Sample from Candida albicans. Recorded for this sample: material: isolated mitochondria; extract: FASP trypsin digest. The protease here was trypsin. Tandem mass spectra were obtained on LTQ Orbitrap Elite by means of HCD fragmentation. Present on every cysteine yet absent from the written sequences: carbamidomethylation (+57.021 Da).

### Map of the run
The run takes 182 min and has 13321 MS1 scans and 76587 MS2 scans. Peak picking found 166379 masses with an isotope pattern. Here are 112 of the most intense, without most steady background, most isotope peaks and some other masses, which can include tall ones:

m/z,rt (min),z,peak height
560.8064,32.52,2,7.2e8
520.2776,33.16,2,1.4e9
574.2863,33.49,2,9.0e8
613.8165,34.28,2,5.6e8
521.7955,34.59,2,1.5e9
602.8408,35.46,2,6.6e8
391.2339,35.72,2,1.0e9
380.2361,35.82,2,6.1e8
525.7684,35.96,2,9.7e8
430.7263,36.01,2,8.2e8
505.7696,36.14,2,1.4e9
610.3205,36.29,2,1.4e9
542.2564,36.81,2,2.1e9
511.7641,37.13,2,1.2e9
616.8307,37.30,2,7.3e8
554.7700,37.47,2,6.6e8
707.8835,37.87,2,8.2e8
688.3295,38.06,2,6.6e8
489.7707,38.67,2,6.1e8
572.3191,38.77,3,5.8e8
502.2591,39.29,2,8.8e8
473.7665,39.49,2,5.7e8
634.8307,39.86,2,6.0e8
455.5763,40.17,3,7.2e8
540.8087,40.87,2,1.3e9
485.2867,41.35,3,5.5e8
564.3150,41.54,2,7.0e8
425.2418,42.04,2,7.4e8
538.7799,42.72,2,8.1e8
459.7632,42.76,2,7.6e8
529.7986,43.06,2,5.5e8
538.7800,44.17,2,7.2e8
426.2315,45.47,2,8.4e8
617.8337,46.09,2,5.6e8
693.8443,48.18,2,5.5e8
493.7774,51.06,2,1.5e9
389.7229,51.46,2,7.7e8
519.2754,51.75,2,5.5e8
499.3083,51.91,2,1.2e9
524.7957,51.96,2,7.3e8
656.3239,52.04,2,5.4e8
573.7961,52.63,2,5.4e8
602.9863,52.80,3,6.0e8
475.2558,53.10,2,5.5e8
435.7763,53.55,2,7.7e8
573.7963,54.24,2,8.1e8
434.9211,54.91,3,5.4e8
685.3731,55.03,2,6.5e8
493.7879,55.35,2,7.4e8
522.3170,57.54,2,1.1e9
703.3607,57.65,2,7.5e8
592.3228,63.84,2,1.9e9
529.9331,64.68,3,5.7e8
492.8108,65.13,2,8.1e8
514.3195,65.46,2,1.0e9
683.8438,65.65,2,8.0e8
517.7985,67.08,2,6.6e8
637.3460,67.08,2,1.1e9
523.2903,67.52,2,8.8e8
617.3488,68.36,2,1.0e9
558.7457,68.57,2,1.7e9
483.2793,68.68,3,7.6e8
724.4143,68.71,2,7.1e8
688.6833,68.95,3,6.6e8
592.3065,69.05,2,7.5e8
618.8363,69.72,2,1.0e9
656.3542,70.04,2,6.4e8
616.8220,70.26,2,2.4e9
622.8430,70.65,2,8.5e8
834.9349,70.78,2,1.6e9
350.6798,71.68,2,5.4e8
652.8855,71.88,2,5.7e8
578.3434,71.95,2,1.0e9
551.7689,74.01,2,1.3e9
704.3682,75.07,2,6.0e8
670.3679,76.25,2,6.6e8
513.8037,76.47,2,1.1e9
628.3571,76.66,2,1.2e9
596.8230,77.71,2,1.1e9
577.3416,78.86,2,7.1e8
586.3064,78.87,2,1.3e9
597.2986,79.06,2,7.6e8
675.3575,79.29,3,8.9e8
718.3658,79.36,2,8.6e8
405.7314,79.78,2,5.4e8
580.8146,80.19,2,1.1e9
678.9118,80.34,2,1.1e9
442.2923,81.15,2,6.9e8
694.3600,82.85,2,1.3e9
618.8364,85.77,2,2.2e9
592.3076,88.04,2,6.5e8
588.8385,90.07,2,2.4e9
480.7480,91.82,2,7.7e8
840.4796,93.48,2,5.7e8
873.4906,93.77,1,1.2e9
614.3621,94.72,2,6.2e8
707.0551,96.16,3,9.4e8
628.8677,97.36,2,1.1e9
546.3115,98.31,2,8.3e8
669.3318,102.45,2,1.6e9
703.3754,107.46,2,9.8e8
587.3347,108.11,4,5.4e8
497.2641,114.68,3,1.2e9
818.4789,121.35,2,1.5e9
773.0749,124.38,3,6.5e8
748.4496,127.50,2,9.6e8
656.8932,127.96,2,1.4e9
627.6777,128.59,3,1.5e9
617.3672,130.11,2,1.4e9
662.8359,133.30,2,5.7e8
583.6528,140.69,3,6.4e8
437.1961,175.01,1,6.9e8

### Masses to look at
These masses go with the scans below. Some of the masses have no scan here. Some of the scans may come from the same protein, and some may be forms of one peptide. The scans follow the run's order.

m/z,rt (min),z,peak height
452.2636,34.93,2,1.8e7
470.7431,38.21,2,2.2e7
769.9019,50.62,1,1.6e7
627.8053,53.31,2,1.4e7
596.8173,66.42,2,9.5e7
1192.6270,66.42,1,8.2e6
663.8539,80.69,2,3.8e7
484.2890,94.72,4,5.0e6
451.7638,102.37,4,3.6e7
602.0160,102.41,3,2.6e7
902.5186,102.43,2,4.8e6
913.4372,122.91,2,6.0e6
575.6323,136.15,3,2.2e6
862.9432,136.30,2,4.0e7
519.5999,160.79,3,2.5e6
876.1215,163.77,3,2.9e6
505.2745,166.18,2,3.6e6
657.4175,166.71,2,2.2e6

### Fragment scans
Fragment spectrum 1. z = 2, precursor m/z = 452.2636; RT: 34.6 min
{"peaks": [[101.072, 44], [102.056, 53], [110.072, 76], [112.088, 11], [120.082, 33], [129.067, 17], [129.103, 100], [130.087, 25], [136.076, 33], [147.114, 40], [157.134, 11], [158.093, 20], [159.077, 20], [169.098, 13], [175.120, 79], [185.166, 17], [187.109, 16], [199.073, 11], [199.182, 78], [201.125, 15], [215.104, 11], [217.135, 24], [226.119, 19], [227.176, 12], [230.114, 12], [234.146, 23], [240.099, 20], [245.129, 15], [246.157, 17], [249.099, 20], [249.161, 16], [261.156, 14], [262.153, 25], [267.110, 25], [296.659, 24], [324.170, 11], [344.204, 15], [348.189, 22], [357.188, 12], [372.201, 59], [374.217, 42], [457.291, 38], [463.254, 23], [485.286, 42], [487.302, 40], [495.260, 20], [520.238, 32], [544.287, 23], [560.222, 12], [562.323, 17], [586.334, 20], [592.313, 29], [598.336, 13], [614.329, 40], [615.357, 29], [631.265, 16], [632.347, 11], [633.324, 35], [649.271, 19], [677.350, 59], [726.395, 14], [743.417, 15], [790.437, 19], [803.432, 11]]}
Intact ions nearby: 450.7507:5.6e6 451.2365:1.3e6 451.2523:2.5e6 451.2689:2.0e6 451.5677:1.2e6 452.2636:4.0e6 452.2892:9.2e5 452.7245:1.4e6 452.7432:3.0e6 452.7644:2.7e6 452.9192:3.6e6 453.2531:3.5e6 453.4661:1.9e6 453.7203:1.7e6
Proposed sequence: IIDVTQSK
Conf.: 0.99
Competing matches: none found
From: Dolichol-phosphate mannosyltransferase subunit 1 (DPM1, A0A1D8PEA2)
Ion assignments: {"101.072": "Imm-Q", "129.103": "y1-H2O", "130.087": "y1-NH3", "147.114": "y1", "199.182": "a2", "227.176": "b2", "234.146": "y2", "463.254": "y4", "562.323": "y5", "677.350": "y6", "790.437": "y7"}

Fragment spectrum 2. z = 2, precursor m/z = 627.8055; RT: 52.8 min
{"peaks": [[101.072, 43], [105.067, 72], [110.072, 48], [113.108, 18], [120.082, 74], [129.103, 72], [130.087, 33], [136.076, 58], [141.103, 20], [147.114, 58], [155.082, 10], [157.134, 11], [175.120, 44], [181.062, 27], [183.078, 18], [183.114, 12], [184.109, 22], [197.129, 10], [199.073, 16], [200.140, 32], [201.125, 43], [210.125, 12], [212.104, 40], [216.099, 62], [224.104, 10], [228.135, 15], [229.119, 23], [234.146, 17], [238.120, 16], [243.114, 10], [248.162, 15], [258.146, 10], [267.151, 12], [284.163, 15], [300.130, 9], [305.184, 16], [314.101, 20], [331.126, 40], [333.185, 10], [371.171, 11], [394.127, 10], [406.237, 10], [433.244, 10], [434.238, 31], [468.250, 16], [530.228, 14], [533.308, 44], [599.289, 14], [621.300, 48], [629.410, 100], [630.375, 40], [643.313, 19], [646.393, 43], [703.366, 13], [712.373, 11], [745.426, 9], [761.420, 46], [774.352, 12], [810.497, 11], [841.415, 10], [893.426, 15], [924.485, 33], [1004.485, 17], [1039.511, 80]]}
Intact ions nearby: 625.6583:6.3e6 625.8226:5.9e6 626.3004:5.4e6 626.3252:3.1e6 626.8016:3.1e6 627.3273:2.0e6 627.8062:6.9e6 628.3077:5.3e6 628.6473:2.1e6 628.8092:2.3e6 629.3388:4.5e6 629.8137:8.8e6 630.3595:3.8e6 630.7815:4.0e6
Proposed sequence: SQDYDIVTGTR
Conf.: 0.99
Competing matches: none found
From: Dolichol-phosphate mannosyltransferase subunit 1 (DPM1, A0A1D8PEA2)
Ion assignments: {"101.072": "Imm-Q", "136.076": "Imm-Y", "175.120": "y1", "199.073": "b2-NH3", "216.099": "b2", "258.146": "int(VTG)", "314.101": "b3-NH3", "331.126": "b3", "394.127": "int(DYD)", "434.238": "y4", "533.308": "y5", "646.393": "y6", "761.420": "y7", "924.485": "y8", "1039.511": "y9"}

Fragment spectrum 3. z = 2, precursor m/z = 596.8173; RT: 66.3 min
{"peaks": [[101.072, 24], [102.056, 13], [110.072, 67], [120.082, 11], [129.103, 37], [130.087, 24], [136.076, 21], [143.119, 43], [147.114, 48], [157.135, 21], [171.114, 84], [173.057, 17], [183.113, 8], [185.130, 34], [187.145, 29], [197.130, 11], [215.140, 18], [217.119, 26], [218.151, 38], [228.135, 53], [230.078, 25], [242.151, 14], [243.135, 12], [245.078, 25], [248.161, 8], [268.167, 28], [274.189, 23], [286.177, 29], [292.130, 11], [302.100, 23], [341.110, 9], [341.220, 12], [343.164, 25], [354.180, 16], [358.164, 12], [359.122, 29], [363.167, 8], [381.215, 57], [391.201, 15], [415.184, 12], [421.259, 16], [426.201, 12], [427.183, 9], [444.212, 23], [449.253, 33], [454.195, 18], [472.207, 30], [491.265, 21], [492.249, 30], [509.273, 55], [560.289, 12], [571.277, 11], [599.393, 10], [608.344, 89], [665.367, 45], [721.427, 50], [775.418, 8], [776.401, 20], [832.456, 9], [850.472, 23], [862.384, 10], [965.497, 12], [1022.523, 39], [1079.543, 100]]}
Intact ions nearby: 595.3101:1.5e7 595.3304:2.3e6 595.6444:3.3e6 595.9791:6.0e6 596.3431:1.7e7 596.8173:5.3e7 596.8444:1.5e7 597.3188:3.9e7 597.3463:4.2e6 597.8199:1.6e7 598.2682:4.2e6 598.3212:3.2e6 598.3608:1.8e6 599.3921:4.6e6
Proposed sequence: LGGDEIVQYAK
Conf.: 0.99
Competing matches: none found
From: Dolichol-phosphate mannosyltransferase subunit 1 (DPM1, A0A1D8PEA2)
Ion assignments: {"101.072": "Imm-Q", "102.056": "Imm-E", "129.103": "y1-H2O", "130.087": "y1-NH3", "136.076": "Imm-Y", "143.119": "a2", "147.114": "y1", "171.114": "b2", "173.057": "int(GD)", "215.140": "int(EI-CO)", "218.151": "y2", "228.135": "b3", "230.078": "int(GGD)", "243.135": "int(EI)", "245.078": "int(DE)", "292.130": "int(QY)", "302.100": "int(GDE)", "341.220": "int(IVQ)", "343.164": "b4", "358.164": "int(DEI)", "359.122": "int(GGDE)", "363.167": "int(QYA)", "381.215": "y3", "391.201": "int(VQY)", "415.184": "int(GDEI)", "444.212": "a5", "454.195": "b5-H2O", "472.207": "b5", "491.265": "y4-H2O", "492.249": "y4-NH3", "509.273": "y4", "608.344": "y5", "721.427": "y6", "832.456": "y7-H2O", "850.472": "y7", "965.497": "y8", "1022.523": "y9", "1079.543": "y10"}

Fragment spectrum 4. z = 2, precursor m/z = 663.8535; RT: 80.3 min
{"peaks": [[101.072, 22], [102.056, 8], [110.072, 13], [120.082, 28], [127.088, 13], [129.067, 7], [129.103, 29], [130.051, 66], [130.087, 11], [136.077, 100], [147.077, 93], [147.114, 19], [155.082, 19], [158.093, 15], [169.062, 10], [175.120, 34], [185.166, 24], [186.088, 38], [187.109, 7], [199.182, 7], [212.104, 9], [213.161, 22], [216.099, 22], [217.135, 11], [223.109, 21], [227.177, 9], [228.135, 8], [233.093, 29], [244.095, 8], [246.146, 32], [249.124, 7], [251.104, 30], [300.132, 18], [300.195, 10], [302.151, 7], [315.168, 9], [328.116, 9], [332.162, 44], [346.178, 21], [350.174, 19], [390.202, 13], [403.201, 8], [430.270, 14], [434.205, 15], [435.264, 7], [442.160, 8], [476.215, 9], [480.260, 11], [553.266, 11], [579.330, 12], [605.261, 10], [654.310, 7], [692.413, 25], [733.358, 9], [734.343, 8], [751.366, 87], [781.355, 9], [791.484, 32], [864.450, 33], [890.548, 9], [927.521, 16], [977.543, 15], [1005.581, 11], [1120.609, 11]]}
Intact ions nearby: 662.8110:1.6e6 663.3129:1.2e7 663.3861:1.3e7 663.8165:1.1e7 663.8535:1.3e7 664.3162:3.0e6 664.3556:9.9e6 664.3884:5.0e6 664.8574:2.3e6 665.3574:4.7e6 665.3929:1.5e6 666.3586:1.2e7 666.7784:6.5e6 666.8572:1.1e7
Proposed sequence: YSVILPTYNEK
Conf.: 0.99
Competing matches: none found
From: Dolichol-phosphate mannosyltransferase subunit 1 (DPM1, A0A1D8PEA2)
Ion assignments: {"102.056": "Imm-E", "129.103": "y1-H2O", "130.087": "y1-NH3", "136.077": "Imm-Y", "147.114": "y1", "223.109": "a2", "233.093": "b2-H2O", "251.104": "b2", "300.195": "int(SVI)", "332.162": "b3-H2O", "350.174": "b3", "390.202": "y3", "476.215": "int(PTYN)", "553.266": "y4", "605.261": "int(PTYNE)", "654.310": "y5", "733.358": "y6-H2O", "734.343": "y6-NH3", "751.366": "y6", "864.450": "y7", "977.543": "y8"}

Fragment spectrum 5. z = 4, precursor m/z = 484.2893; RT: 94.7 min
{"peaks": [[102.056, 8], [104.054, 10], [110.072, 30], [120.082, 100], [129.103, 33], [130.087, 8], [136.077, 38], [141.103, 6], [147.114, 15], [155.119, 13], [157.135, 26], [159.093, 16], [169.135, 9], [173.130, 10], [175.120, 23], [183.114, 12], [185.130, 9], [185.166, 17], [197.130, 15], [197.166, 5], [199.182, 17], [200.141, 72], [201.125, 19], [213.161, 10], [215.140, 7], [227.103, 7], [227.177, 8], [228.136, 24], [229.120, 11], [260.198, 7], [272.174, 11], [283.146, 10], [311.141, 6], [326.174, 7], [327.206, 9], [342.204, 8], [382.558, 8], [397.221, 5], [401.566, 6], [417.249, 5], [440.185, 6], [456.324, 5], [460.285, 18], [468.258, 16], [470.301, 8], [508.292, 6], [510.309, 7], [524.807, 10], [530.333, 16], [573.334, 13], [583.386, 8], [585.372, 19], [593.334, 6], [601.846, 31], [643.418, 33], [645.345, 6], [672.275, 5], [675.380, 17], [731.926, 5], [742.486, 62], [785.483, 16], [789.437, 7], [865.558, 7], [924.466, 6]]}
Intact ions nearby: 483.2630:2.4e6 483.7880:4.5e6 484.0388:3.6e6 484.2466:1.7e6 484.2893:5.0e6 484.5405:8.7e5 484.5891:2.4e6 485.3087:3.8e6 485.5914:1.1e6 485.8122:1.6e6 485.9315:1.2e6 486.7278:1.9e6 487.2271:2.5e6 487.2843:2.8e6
Proposed sequence: KLIDIFGPEHIQLRPR isolated at M+2
Conf.: 0.99
Competing matches: none found
From: Dolichol-phosphate mannosyltransferase subunit 1 (DPM1, A0A1D8PEA2)
Ion assignments: {"102.056": "Imm-E", "110.072": "Imm-H", "120.082": "Imm-F", "169.135": "b3-H2O^2", "175.120": "y1", "272.174": "y2", "342.204": "int(LID)", "382.558": "y9^3", "401.566": "y10^3", "460.285": "y7^2", "470.301": "b4", "524.807": "y8^2", "573.334": "y9^2", "583.386": "b5", "593.334": "y10-NH3^2", "601.846": "y10^2", "675.380": "y11^2", "731.926": "y12^2", "789.437": "y13^2"}

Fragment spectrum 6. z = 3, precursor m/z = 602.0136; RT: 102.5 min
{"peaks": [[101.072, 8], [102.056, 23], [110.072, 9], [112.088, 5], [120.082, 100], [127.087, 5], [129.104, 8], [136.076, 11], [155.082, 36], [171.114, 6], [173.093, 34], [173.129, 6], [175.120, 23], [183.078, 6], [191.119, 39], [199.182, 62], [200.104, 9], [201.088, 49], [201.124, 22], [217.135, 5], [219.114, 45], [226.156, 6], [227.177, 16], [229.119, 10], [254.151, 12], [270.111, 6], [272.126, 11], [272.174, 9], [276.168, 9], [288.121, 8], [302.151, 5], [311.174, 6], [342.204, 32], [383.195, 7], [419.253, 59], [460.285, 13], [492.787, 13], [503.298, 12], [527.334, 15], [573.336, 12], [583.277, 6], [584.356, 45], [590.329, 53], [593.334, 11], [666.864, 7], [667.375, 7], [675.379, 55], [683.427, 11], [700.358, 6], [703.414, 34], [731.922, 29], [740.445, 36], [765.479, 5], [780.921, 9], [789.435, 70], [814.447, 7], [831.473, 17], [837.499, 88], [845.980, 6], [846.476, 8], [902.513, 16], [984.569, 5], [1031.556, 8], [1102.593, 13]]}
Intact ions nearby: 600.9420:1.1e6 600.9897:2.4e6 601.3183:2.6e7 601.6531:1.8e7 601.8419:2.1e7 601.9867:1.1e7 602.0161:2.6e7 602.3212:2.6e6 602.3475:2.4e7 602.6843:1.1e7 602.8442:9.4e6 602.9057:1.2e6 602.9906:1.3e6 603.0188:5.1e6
Proposed sequence: LIDIFGPEHIQLRPR
Conf.: 0.99
Competing matches: none found
From: Dolichol-phosphate mannosyltransferase subunit 1 (DPM1, A0A1D8PEA2)
Ion assignments: {"101.072": "Imm-Q", "102.056": "Imm-E", "110.072": "Imm-H", "112.088": "Imm-R-NH3", "120.082": "Imm-F", "175.120": "y1", "199.182": "a2", "227.177": "b2", "272.174": "y2", "302.151": "int(FGP)", "342.204": "b3", "460.285": "y7^2", "573.336": "y9^2", "593.334": "y10-NH3^2", "666.864": "y11-NH3^2", "675.379": "y11^2", "731.922": "y12^2", "765.479": "y6-NH3", "780.921": "y13-NH3^2", "789.435": "y13^2", "845.980": "y14^2", "846.476": "y14^2 M+1"}
Apparently also in the isolation window: AFFPGVGPALAR [z=2] - b2 219.114, y5 527.334, y6 584.356, y7 683.427, y8 740.445, y9 837.499, y10 984.569

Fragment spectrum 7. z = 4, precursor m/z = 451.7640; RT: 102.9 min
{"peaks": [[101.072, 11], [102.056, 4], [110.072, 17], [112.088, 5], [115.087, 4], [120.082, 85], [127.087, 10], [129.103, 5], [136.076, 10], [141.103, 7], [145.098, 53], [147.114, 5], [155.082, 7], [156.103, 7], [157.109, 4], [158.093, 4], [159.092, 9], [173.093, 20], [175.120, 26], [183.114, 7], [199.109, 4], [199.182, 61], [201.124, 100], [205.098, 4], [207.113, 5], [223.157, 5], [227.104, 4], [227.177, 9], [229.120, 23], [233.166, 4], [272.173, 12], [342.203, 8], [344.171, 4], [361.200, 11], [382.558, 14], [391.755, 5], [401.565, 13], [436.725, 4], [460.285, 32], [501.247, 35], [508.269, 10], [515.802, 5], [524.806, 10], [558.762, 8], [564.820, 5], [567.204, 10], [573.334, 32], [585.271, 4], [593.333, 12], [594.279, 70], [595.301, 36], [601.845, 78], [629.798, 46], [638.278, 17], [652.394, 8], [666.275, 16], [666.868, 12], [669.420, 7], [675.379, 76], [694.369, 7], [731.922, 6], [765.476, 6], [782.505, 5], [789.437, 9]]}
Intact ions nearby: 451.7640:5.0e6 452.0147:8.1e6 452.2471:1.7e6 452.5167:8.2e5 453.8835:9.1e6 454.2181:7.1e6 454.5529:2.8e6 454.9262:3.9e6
The same neutral mass as scan 6, in a different charge state and at about the same time. Shared peaks include scan 6's b3, y1, y2, y7^2, y9^2, y11^2, y12^2 and y13^2.
Proposed sequence: LIDIFGPEHIQLRPR
Conf.: 0.99
Competing matches: none found
From: Dolichol-phosphate mannosyltransferase subunit 1 (DPM1, A0A1D8PEA2)
Ion assignments: {"101.072": "Imm-Q", "102.056": "Imm-E", "110.072": "Imm-H", "112.088": "Imm-R-NH3", "120.082": "Imm-F", "127.087": "int(GP-CO)", "155.082": "int(GP)", "157.109": "y1-H2O", "158.093": "y1-NH3", "175.120": "y1", "199.109": "int(PE-CO)", "199.182": "a2", "201.124": "int(ID-CO)", "205.098": "int(FG)", "227.104": "int(PE)", "227.177": "b2", "229.120": "int(ID)", "272.173": "y2", "342.203": "b3", "382.558": "y9^3", "391.755": "y6^2", "401.565": "y10^3", "460.285": "y7^2", "515.802": "y8-H2O^2", "524.806": "y8^2", "564.820": "y9-NH3^2", "573.334": "y9^2", "593.333": "y10-NH3^2", "601.845": "y10^2", "652.394": "y5-NH3", "666.868": "y11-NH3^2", "669.420": "y5", "675.379": "y11^2", "731.922": "y12^2", "765.476": "y6-NH3", "782.505": "y6", "789.437": "y13^2"}

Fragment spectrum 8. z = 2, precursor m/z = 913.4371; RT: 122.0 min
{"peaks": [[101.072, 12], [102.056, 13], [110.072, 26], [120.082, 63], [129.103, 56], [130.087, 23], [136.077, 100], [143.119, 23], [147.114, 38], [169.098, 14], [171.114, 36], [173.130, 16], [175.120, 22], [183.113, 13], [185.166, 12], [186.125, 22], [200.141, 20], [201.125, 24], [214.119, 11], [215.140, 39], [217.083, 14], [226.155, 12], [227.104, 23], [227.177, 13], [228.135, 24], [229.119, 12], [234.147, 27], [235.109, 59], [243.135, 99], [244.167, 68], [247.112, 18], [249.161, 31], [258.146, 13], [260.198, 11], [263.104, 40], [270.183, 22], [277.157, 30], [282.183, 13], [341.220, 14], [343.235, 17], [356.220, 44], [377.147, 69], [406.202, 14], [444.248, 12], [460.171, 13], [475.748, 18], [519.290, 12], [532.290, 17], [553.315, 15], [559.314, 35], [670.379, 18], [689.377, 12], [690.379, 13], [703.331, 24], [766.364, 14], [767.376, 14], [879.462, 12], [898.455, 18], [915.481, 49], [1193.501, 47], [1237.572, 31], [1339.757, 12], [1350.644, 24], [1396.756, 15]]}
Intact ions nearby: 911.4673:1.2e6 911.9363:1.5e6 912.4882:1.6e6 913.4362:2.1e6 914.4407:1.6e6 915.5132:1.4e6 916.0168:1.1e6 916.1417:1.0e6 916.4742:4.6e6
Proposed sequence: DFNVINDELNNDYLK
Conf.: 0.98
Competing matches: none found
From: Uncharacterized protein (CAALFM_C204100WA, A0A1D8PH25)
Ion assignments: {"102.056": "Imm-E", "120.082": "Imm-F", "129.103": "y1-H2O", "130.087": "y1-NH3", "136.077": "Imm-Y", "147.114": "y1", "235.109": "a2", "260.198": "y2", "263.104": "b2", "377.147": "b3", "879.462": "y7", "1237.572": "y10"}
Apparently also in the isolation window: LELYLPDDYPMCAPK [z=2] - b2 243.135, y2 244.167, b3 356.220, y6 703.331, y10 1193.501, b11 1350.644

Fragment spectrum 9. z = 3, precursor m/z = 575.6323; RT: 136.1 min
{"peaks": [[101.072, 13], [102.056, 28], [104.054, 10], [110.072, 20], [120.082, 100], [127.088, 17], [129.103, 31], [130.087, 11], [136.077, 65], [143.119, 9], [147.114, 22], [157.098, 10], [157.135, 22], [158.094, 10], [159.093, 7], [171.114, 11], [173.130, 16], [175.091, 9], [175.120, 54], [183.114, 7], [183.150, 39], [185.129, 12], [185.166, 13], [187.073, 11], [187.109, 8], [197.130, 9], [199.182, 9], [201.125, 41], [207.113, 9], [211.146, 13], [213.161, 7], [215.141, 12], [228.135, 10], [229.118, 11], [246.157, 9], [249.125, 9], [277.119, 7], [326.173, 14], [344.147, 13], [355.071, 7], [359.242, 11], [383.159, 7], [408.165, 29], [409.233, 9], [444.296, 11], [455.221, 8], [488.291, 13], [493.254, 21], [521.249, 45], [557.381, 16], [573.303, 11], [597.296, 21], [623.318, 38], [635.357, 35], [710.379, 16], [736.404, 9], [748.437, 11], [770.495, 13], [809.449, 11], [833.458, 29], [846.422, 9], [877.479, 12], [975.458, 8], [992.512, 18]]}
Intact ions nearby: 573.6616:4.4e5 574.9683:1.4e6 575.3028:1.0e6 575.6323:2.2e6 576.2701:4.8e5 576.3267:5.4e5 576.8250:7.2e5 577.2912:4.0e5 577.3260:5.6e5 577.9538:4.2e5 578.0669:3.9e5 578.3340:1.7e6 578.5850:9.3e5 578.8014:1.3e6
Proposed sequence: AMGFTVGEVPISFVDR
Conf.: 0.90
Competing matches: none found
From: Dolichol-phosphate mannosyltransferase subunit 1 (DPM1, A0A1D8PEA2)
Ion assignments: {"102.056": "Imm-E", "104.054": "Imm-M", "120.082": "Imm-F", "158.094": "y1-NH3", "175.091": "a2", "175.120": "y1", "326.173": "int(EVP)", "623.318": "y5", "736.404": "y6", "833.458": "y7"}

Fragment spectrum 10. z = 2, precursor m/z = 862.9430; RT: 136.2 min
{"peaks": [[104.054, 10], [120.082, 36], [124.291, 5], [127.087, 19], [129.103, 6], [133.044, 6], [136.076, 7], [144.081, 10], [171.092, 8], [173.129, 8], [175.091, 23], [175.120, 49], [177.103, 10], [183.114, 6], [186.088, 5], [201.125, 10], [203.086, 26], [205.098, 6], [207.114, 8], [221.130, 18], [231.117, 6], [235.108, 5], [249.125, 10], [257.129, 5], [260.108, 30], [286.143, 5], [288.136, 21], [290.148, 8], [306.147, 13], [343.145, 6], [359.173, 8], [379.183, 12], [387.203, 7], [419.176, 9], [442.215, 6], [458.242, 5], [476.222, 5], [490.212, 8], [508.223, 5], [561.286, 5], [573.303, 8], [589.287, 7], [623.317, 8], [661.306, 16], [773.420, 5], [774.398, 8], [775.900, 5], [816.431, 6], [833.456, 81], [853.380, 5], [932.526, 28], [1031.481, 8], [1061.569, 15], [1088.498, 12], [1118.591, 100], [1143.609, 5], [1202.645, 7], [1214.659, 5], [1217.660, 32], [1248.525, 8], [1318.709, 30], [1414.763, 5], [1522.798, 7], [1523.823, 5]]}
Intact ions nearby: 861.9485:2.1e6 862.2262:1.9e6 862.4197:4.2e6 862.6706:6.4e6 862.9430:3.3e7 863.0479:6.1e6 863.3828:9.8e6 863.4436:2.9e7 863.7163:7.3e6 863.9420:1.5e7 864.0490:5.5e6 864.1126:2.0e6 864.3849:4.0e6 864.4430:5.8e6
Same neutral mass as scan 9, at another charge and at about the same time. Recurring here: scan 9's y1, y5 and y7.
Proposed sequence: AMGFTVGEVPISFVDR
Conf.: 0.99
Competing matches: none found
From: Dolichol-phosphate mannosyltransferase subunit 1 (DPM1, A0A1D8PEA2)
Ion assignments: {"104.054": "Imm-M", "120.082": "Imm-F", "173.129": "int(TV-CO)", "175.091": "a2", "175.120": "y1", "177.103": "int(GF-CO)", "183.114": "int(TV-H2O)", "201.125": "int(TV)", "203.086": "b2", "205.098": "int(GF)", "207.114": "int(SF-CO)", "221.130": "int(FT-CO)", "235.108": "int(SF)", "249.125": "int(FT)", "260.108": "b3", "286.143": "int(VGE)", "288.136": "int(GFT-H2O)", "290.148": "y2", "306.147": "int(GFT)", "490.212": "b5-H2O", "508.223": "b5", "589.287": "b6-H2O", "623.317": "y5", "816.431": "y7-NH3", "833.456": "y7", "932.526": "y8", "1061.569": "y9", "1118.591": "y10", "1217.660": "y11", "1318.709": "y12", "1522.798": "y14"}

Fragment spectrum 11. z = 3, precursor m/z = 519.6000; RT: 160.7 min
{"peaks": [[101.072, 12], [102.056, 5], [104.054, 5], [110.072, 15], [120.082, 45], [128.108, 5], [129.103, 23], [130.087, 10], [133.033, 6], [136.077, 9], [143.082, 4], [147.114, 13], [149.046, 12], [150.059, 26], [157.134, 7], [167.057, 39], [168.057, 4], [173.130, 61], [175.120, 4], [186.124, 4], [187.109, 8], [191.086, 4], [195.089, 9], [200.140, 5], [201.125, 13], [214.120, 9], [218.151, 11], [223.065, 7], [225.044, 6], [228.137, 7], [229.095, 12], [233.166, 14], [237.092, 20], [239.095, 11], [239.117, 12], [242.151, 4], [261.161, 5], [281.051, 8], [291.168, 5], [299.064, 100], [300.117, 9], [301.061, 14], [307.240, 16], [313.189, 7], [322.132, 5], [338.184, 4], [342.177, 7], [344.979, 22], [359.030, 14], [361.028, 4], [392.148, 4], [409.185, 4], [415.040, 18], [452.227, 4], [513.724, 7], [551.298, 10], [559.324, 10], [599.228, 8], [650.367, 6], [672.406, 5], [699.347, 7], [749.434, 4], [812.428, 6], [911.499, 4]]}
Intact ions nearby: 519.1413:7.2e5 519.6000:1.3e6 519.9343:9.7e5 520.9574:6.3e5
Proposed sequence: not identified

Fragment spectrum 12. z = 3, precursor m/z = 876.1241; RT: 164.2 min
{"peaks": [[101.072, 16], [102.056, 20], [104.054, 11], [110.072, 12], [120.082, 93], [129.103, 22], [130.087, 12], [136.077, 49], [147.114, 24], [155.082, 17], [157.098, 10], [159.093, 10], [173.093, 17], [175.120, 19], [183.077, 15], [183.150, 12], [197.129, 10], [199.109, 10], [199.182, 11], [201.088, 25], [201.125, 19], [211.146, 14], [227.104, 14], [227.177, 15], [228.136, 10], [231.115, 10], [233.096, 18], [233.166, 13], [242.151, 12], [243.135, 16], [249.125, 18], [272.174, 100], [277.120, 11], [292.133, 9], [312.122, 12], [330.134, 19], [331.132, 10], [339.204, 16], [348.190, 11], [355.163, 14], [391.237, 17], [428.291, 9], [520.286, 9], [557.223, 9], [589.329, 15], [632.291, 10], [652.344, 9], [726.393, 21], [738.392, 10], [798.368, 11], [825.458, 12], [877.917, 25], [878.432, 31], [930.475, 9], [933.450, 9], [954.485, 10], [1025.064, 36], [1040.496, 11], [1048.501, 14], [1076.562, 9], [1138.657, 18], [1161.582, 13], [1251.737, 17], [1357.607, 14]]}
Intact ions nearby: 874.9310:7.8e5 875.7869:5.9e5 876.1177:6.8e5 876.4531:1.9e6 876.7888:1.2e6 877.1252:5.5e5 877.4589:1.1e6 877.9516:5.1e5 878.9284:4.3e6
Proposed sequence: EAEFTPEQSDQIISLLVHQLNSK
Conf.: 0.90
Competing matches: none found
From: Uncharacterized protein (CAALFM_C204100WA, A0A1D8PH25)
Ion assignments: {"101.072": "Imm-Q", "102.056": "a1", "110.072": "Imm-H", "120.082": "Imm-F", "129.103": "y1-H2O", "130.087": "y1-NH3", "147.114": "y1", "173.093": "a2", "183.077": "b2-H2O", "201.088": "b2", "312.122": "b3-H2O", "330.134": "b3", "348.190": "y3", "355.163": "int(PEQ)", "557.223": "int(PEQSD)", "589.329": "y5", "726.393": "y6", "825.458": "y7", "1025.064": "y18^2", "1138.657": "y10", "1251.737": "y11", "1357.607": "b12-H2O"}

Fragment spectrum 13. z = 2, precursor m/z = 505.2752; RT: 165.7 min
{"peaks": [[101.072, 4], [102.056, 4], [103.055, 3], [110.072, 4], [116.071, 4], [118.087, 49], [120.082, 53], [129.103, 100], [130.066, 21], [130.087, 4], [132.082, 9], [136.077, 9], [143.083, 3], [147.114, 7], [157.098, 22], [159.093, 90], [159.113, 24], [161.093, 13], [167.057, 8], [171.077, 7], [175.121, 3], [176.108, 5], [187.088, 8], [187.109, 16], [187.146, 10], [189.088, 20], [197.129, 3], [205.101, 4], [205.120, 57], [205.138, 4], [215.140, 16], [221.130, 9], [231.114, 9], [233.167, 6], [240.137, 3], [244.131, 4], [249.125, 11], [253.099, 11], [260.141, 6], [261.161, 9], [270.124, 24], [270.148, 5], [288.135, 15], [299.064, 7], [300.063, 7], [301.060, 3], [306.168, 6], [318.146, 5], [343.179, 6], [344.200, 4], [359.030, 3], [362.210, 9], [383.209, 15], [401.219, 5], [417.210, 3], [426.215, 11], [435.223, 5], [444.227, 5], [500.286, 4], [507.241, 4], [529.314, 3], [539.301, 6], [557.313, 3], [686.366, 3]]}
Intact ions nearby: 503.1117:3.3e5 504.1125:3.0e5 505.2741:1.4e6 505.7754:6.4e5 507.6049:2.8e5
Proposed sequence: GVWTLFTSV
Conf.: 0.99
Competing matches: none found
From: Dolichol-phosphate mannosyltransferase subunit 1 (DPM1, A0A1D8PEA2)
Ion assignments: {"118.087": "y1", "120.082": "Imm-F", "129.103": "a2", "157.098": "b2", "159.093": "Imm-W", "161.093": "int(TS-CO)", "171.077": "int(TS-H2O)", "187.109": "y2-H2O", "187.146": "int(TL-CO)", "189.088": "int(TS)", "197.129": "int(TL-H2O)", "205.120": "y2", "215.140": "int(TL)", "221.130": "int(FT-CO)", "231.114": "int(FT-H2O)", "233.167": "int(LF-CO)", "249.125": "int(FT)", "260.141": "int(WT-CO)", "261.161": "int(LF)", "270.124": "int(WT-H2O)", "288.135": "int(WT)", "306.168": "y3", "343.179": "b3", "344.200": "int(TLF-H2O)", "362.210": "int(TLF)", "383.209": "int(WTL-H2O)", "401.219": "int(WTL)", "426.215": "b4-H2O", "435.223": "y4-H2O", "444.227": "b4", "500.286": "int(VWTL)", "529.314": "a5", "539.301": "b5-H2O", "557.313": "b5", "686.366": "b6-H2O"}

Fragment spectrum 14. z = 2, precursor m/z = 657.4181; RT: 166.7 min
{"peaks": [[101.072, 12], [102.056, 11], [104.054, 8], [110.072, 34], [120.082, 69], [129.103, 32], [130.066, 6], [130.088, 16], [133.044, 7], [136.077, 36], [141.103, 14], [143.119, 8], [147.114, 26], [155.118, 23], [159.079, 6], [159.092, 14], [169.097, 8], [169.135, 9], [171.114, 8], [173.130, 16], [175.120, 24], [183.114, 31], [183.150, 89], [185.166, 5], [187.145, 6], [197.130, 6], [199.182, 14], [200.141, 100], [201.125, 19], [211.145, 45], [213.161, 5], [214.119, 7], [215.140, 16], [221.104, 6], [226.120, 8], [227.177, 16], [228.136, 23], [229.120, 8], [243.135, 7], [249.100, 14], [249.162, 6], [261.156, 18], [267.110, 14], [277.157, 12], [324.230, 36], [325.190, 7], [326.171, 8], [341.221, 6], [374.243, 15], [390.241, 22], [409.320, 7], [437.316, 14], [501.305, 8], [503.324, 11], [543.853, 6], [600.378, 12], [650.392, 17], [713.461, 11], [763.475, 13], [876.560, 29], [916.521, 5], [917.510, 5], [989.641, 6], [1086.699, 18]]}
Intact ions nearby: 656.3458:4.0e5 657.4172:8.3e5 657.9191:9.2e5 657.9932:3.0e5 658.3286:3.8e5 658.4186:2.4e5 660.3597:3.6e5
Proposed sequence: NLPILIYLLNK
Conf.: 0.99
Competing matches: none found
From: Dolichol-phosphate mannosyltransferase subunit 1 (DPM1, A0A1D8PEA2)
Ion assignments: {"129.103": "y1-H2O", "130.088": "y1-NH3", "136.077": "Imm-Y", "147.114": "y1", "200.141": "a2", "228.136": "b2", "261.156": "y2", "324.230": "int(LPI)", "325.190": "b3", "341.221": "int(LLN)", "374.243": "y3", "390.241": "int(LIY)", "437.316": "int(LPIL)", "503.324": "int(ILIY)", "543.853": "y9^2", "600.378": "int(PILIY)", "650.392": "y5", "713.461": "int(PILIYL)", "763.475": "y6", "876.560": "y7", "989.641": "y8", "1086.699": "y9"}

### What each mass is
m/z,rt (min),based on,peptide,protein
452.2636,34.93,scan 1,IIDVTQSK,DPM1
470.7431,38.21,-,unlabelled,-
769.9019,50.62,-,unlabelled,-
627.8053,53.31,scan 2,SQDYDIVTGTR,DPM1
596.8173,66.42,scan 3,LGGDEIVQYAK,DPM1
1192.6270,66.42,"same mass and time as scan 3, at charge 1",LGGDEIVQYAK,DPM1
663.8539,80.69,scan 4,YSVILPTYNEK,DPM1
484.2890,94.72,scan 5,KLIDIFGPEHIQLRPR isolated at M+2,DPM1
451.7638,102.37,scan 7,LIDIFGPEHIQLRPR,DPM1
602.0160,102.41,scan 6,LIDIFGPEHIQLRPR,DPM1
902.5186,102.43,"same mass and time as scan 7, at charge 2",LIDIFGPEHIQLRPR,DPM1
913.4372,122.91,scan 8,DFNVINDELNNDYLK,Uncharacterized protein (A0A1D8PH25)
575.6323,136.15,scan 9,AMGFTVGEVPISFVDR,DPM1
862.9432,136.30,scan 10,AMGFTVGEVPISFVDR,DPM1
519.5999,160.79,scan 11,unlabelled,-
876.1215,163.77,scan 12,EAEFTPEQSDQIISLLVHQLNSK,Uncharacterized protein (A0A1D8PH25)
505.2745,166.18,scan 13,GVWTLFTSV,DPM1
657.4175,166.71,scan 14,NLPILIYLLNK,DPM1

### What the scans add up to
- Scans 1, 2, 3, 4, 5, 6, 7, 9, 10, 13 and 14: 9 peptides of Dolichol-phosphate mannosyltransferase subunit 1 (DPM1, A0A1D8PEA2). These scans cover residues 6-16, 18-28, 56-71, 116-126, 177-184, 198-213 and 220-239 of its 239 residues.
- Scans 8 and 12: 2 peptides of Uncharacterized protein (CAALFM_C204100WA, A0A1D8PH25). These scans cover residues 176-198 and 251-265 of its 378 residues.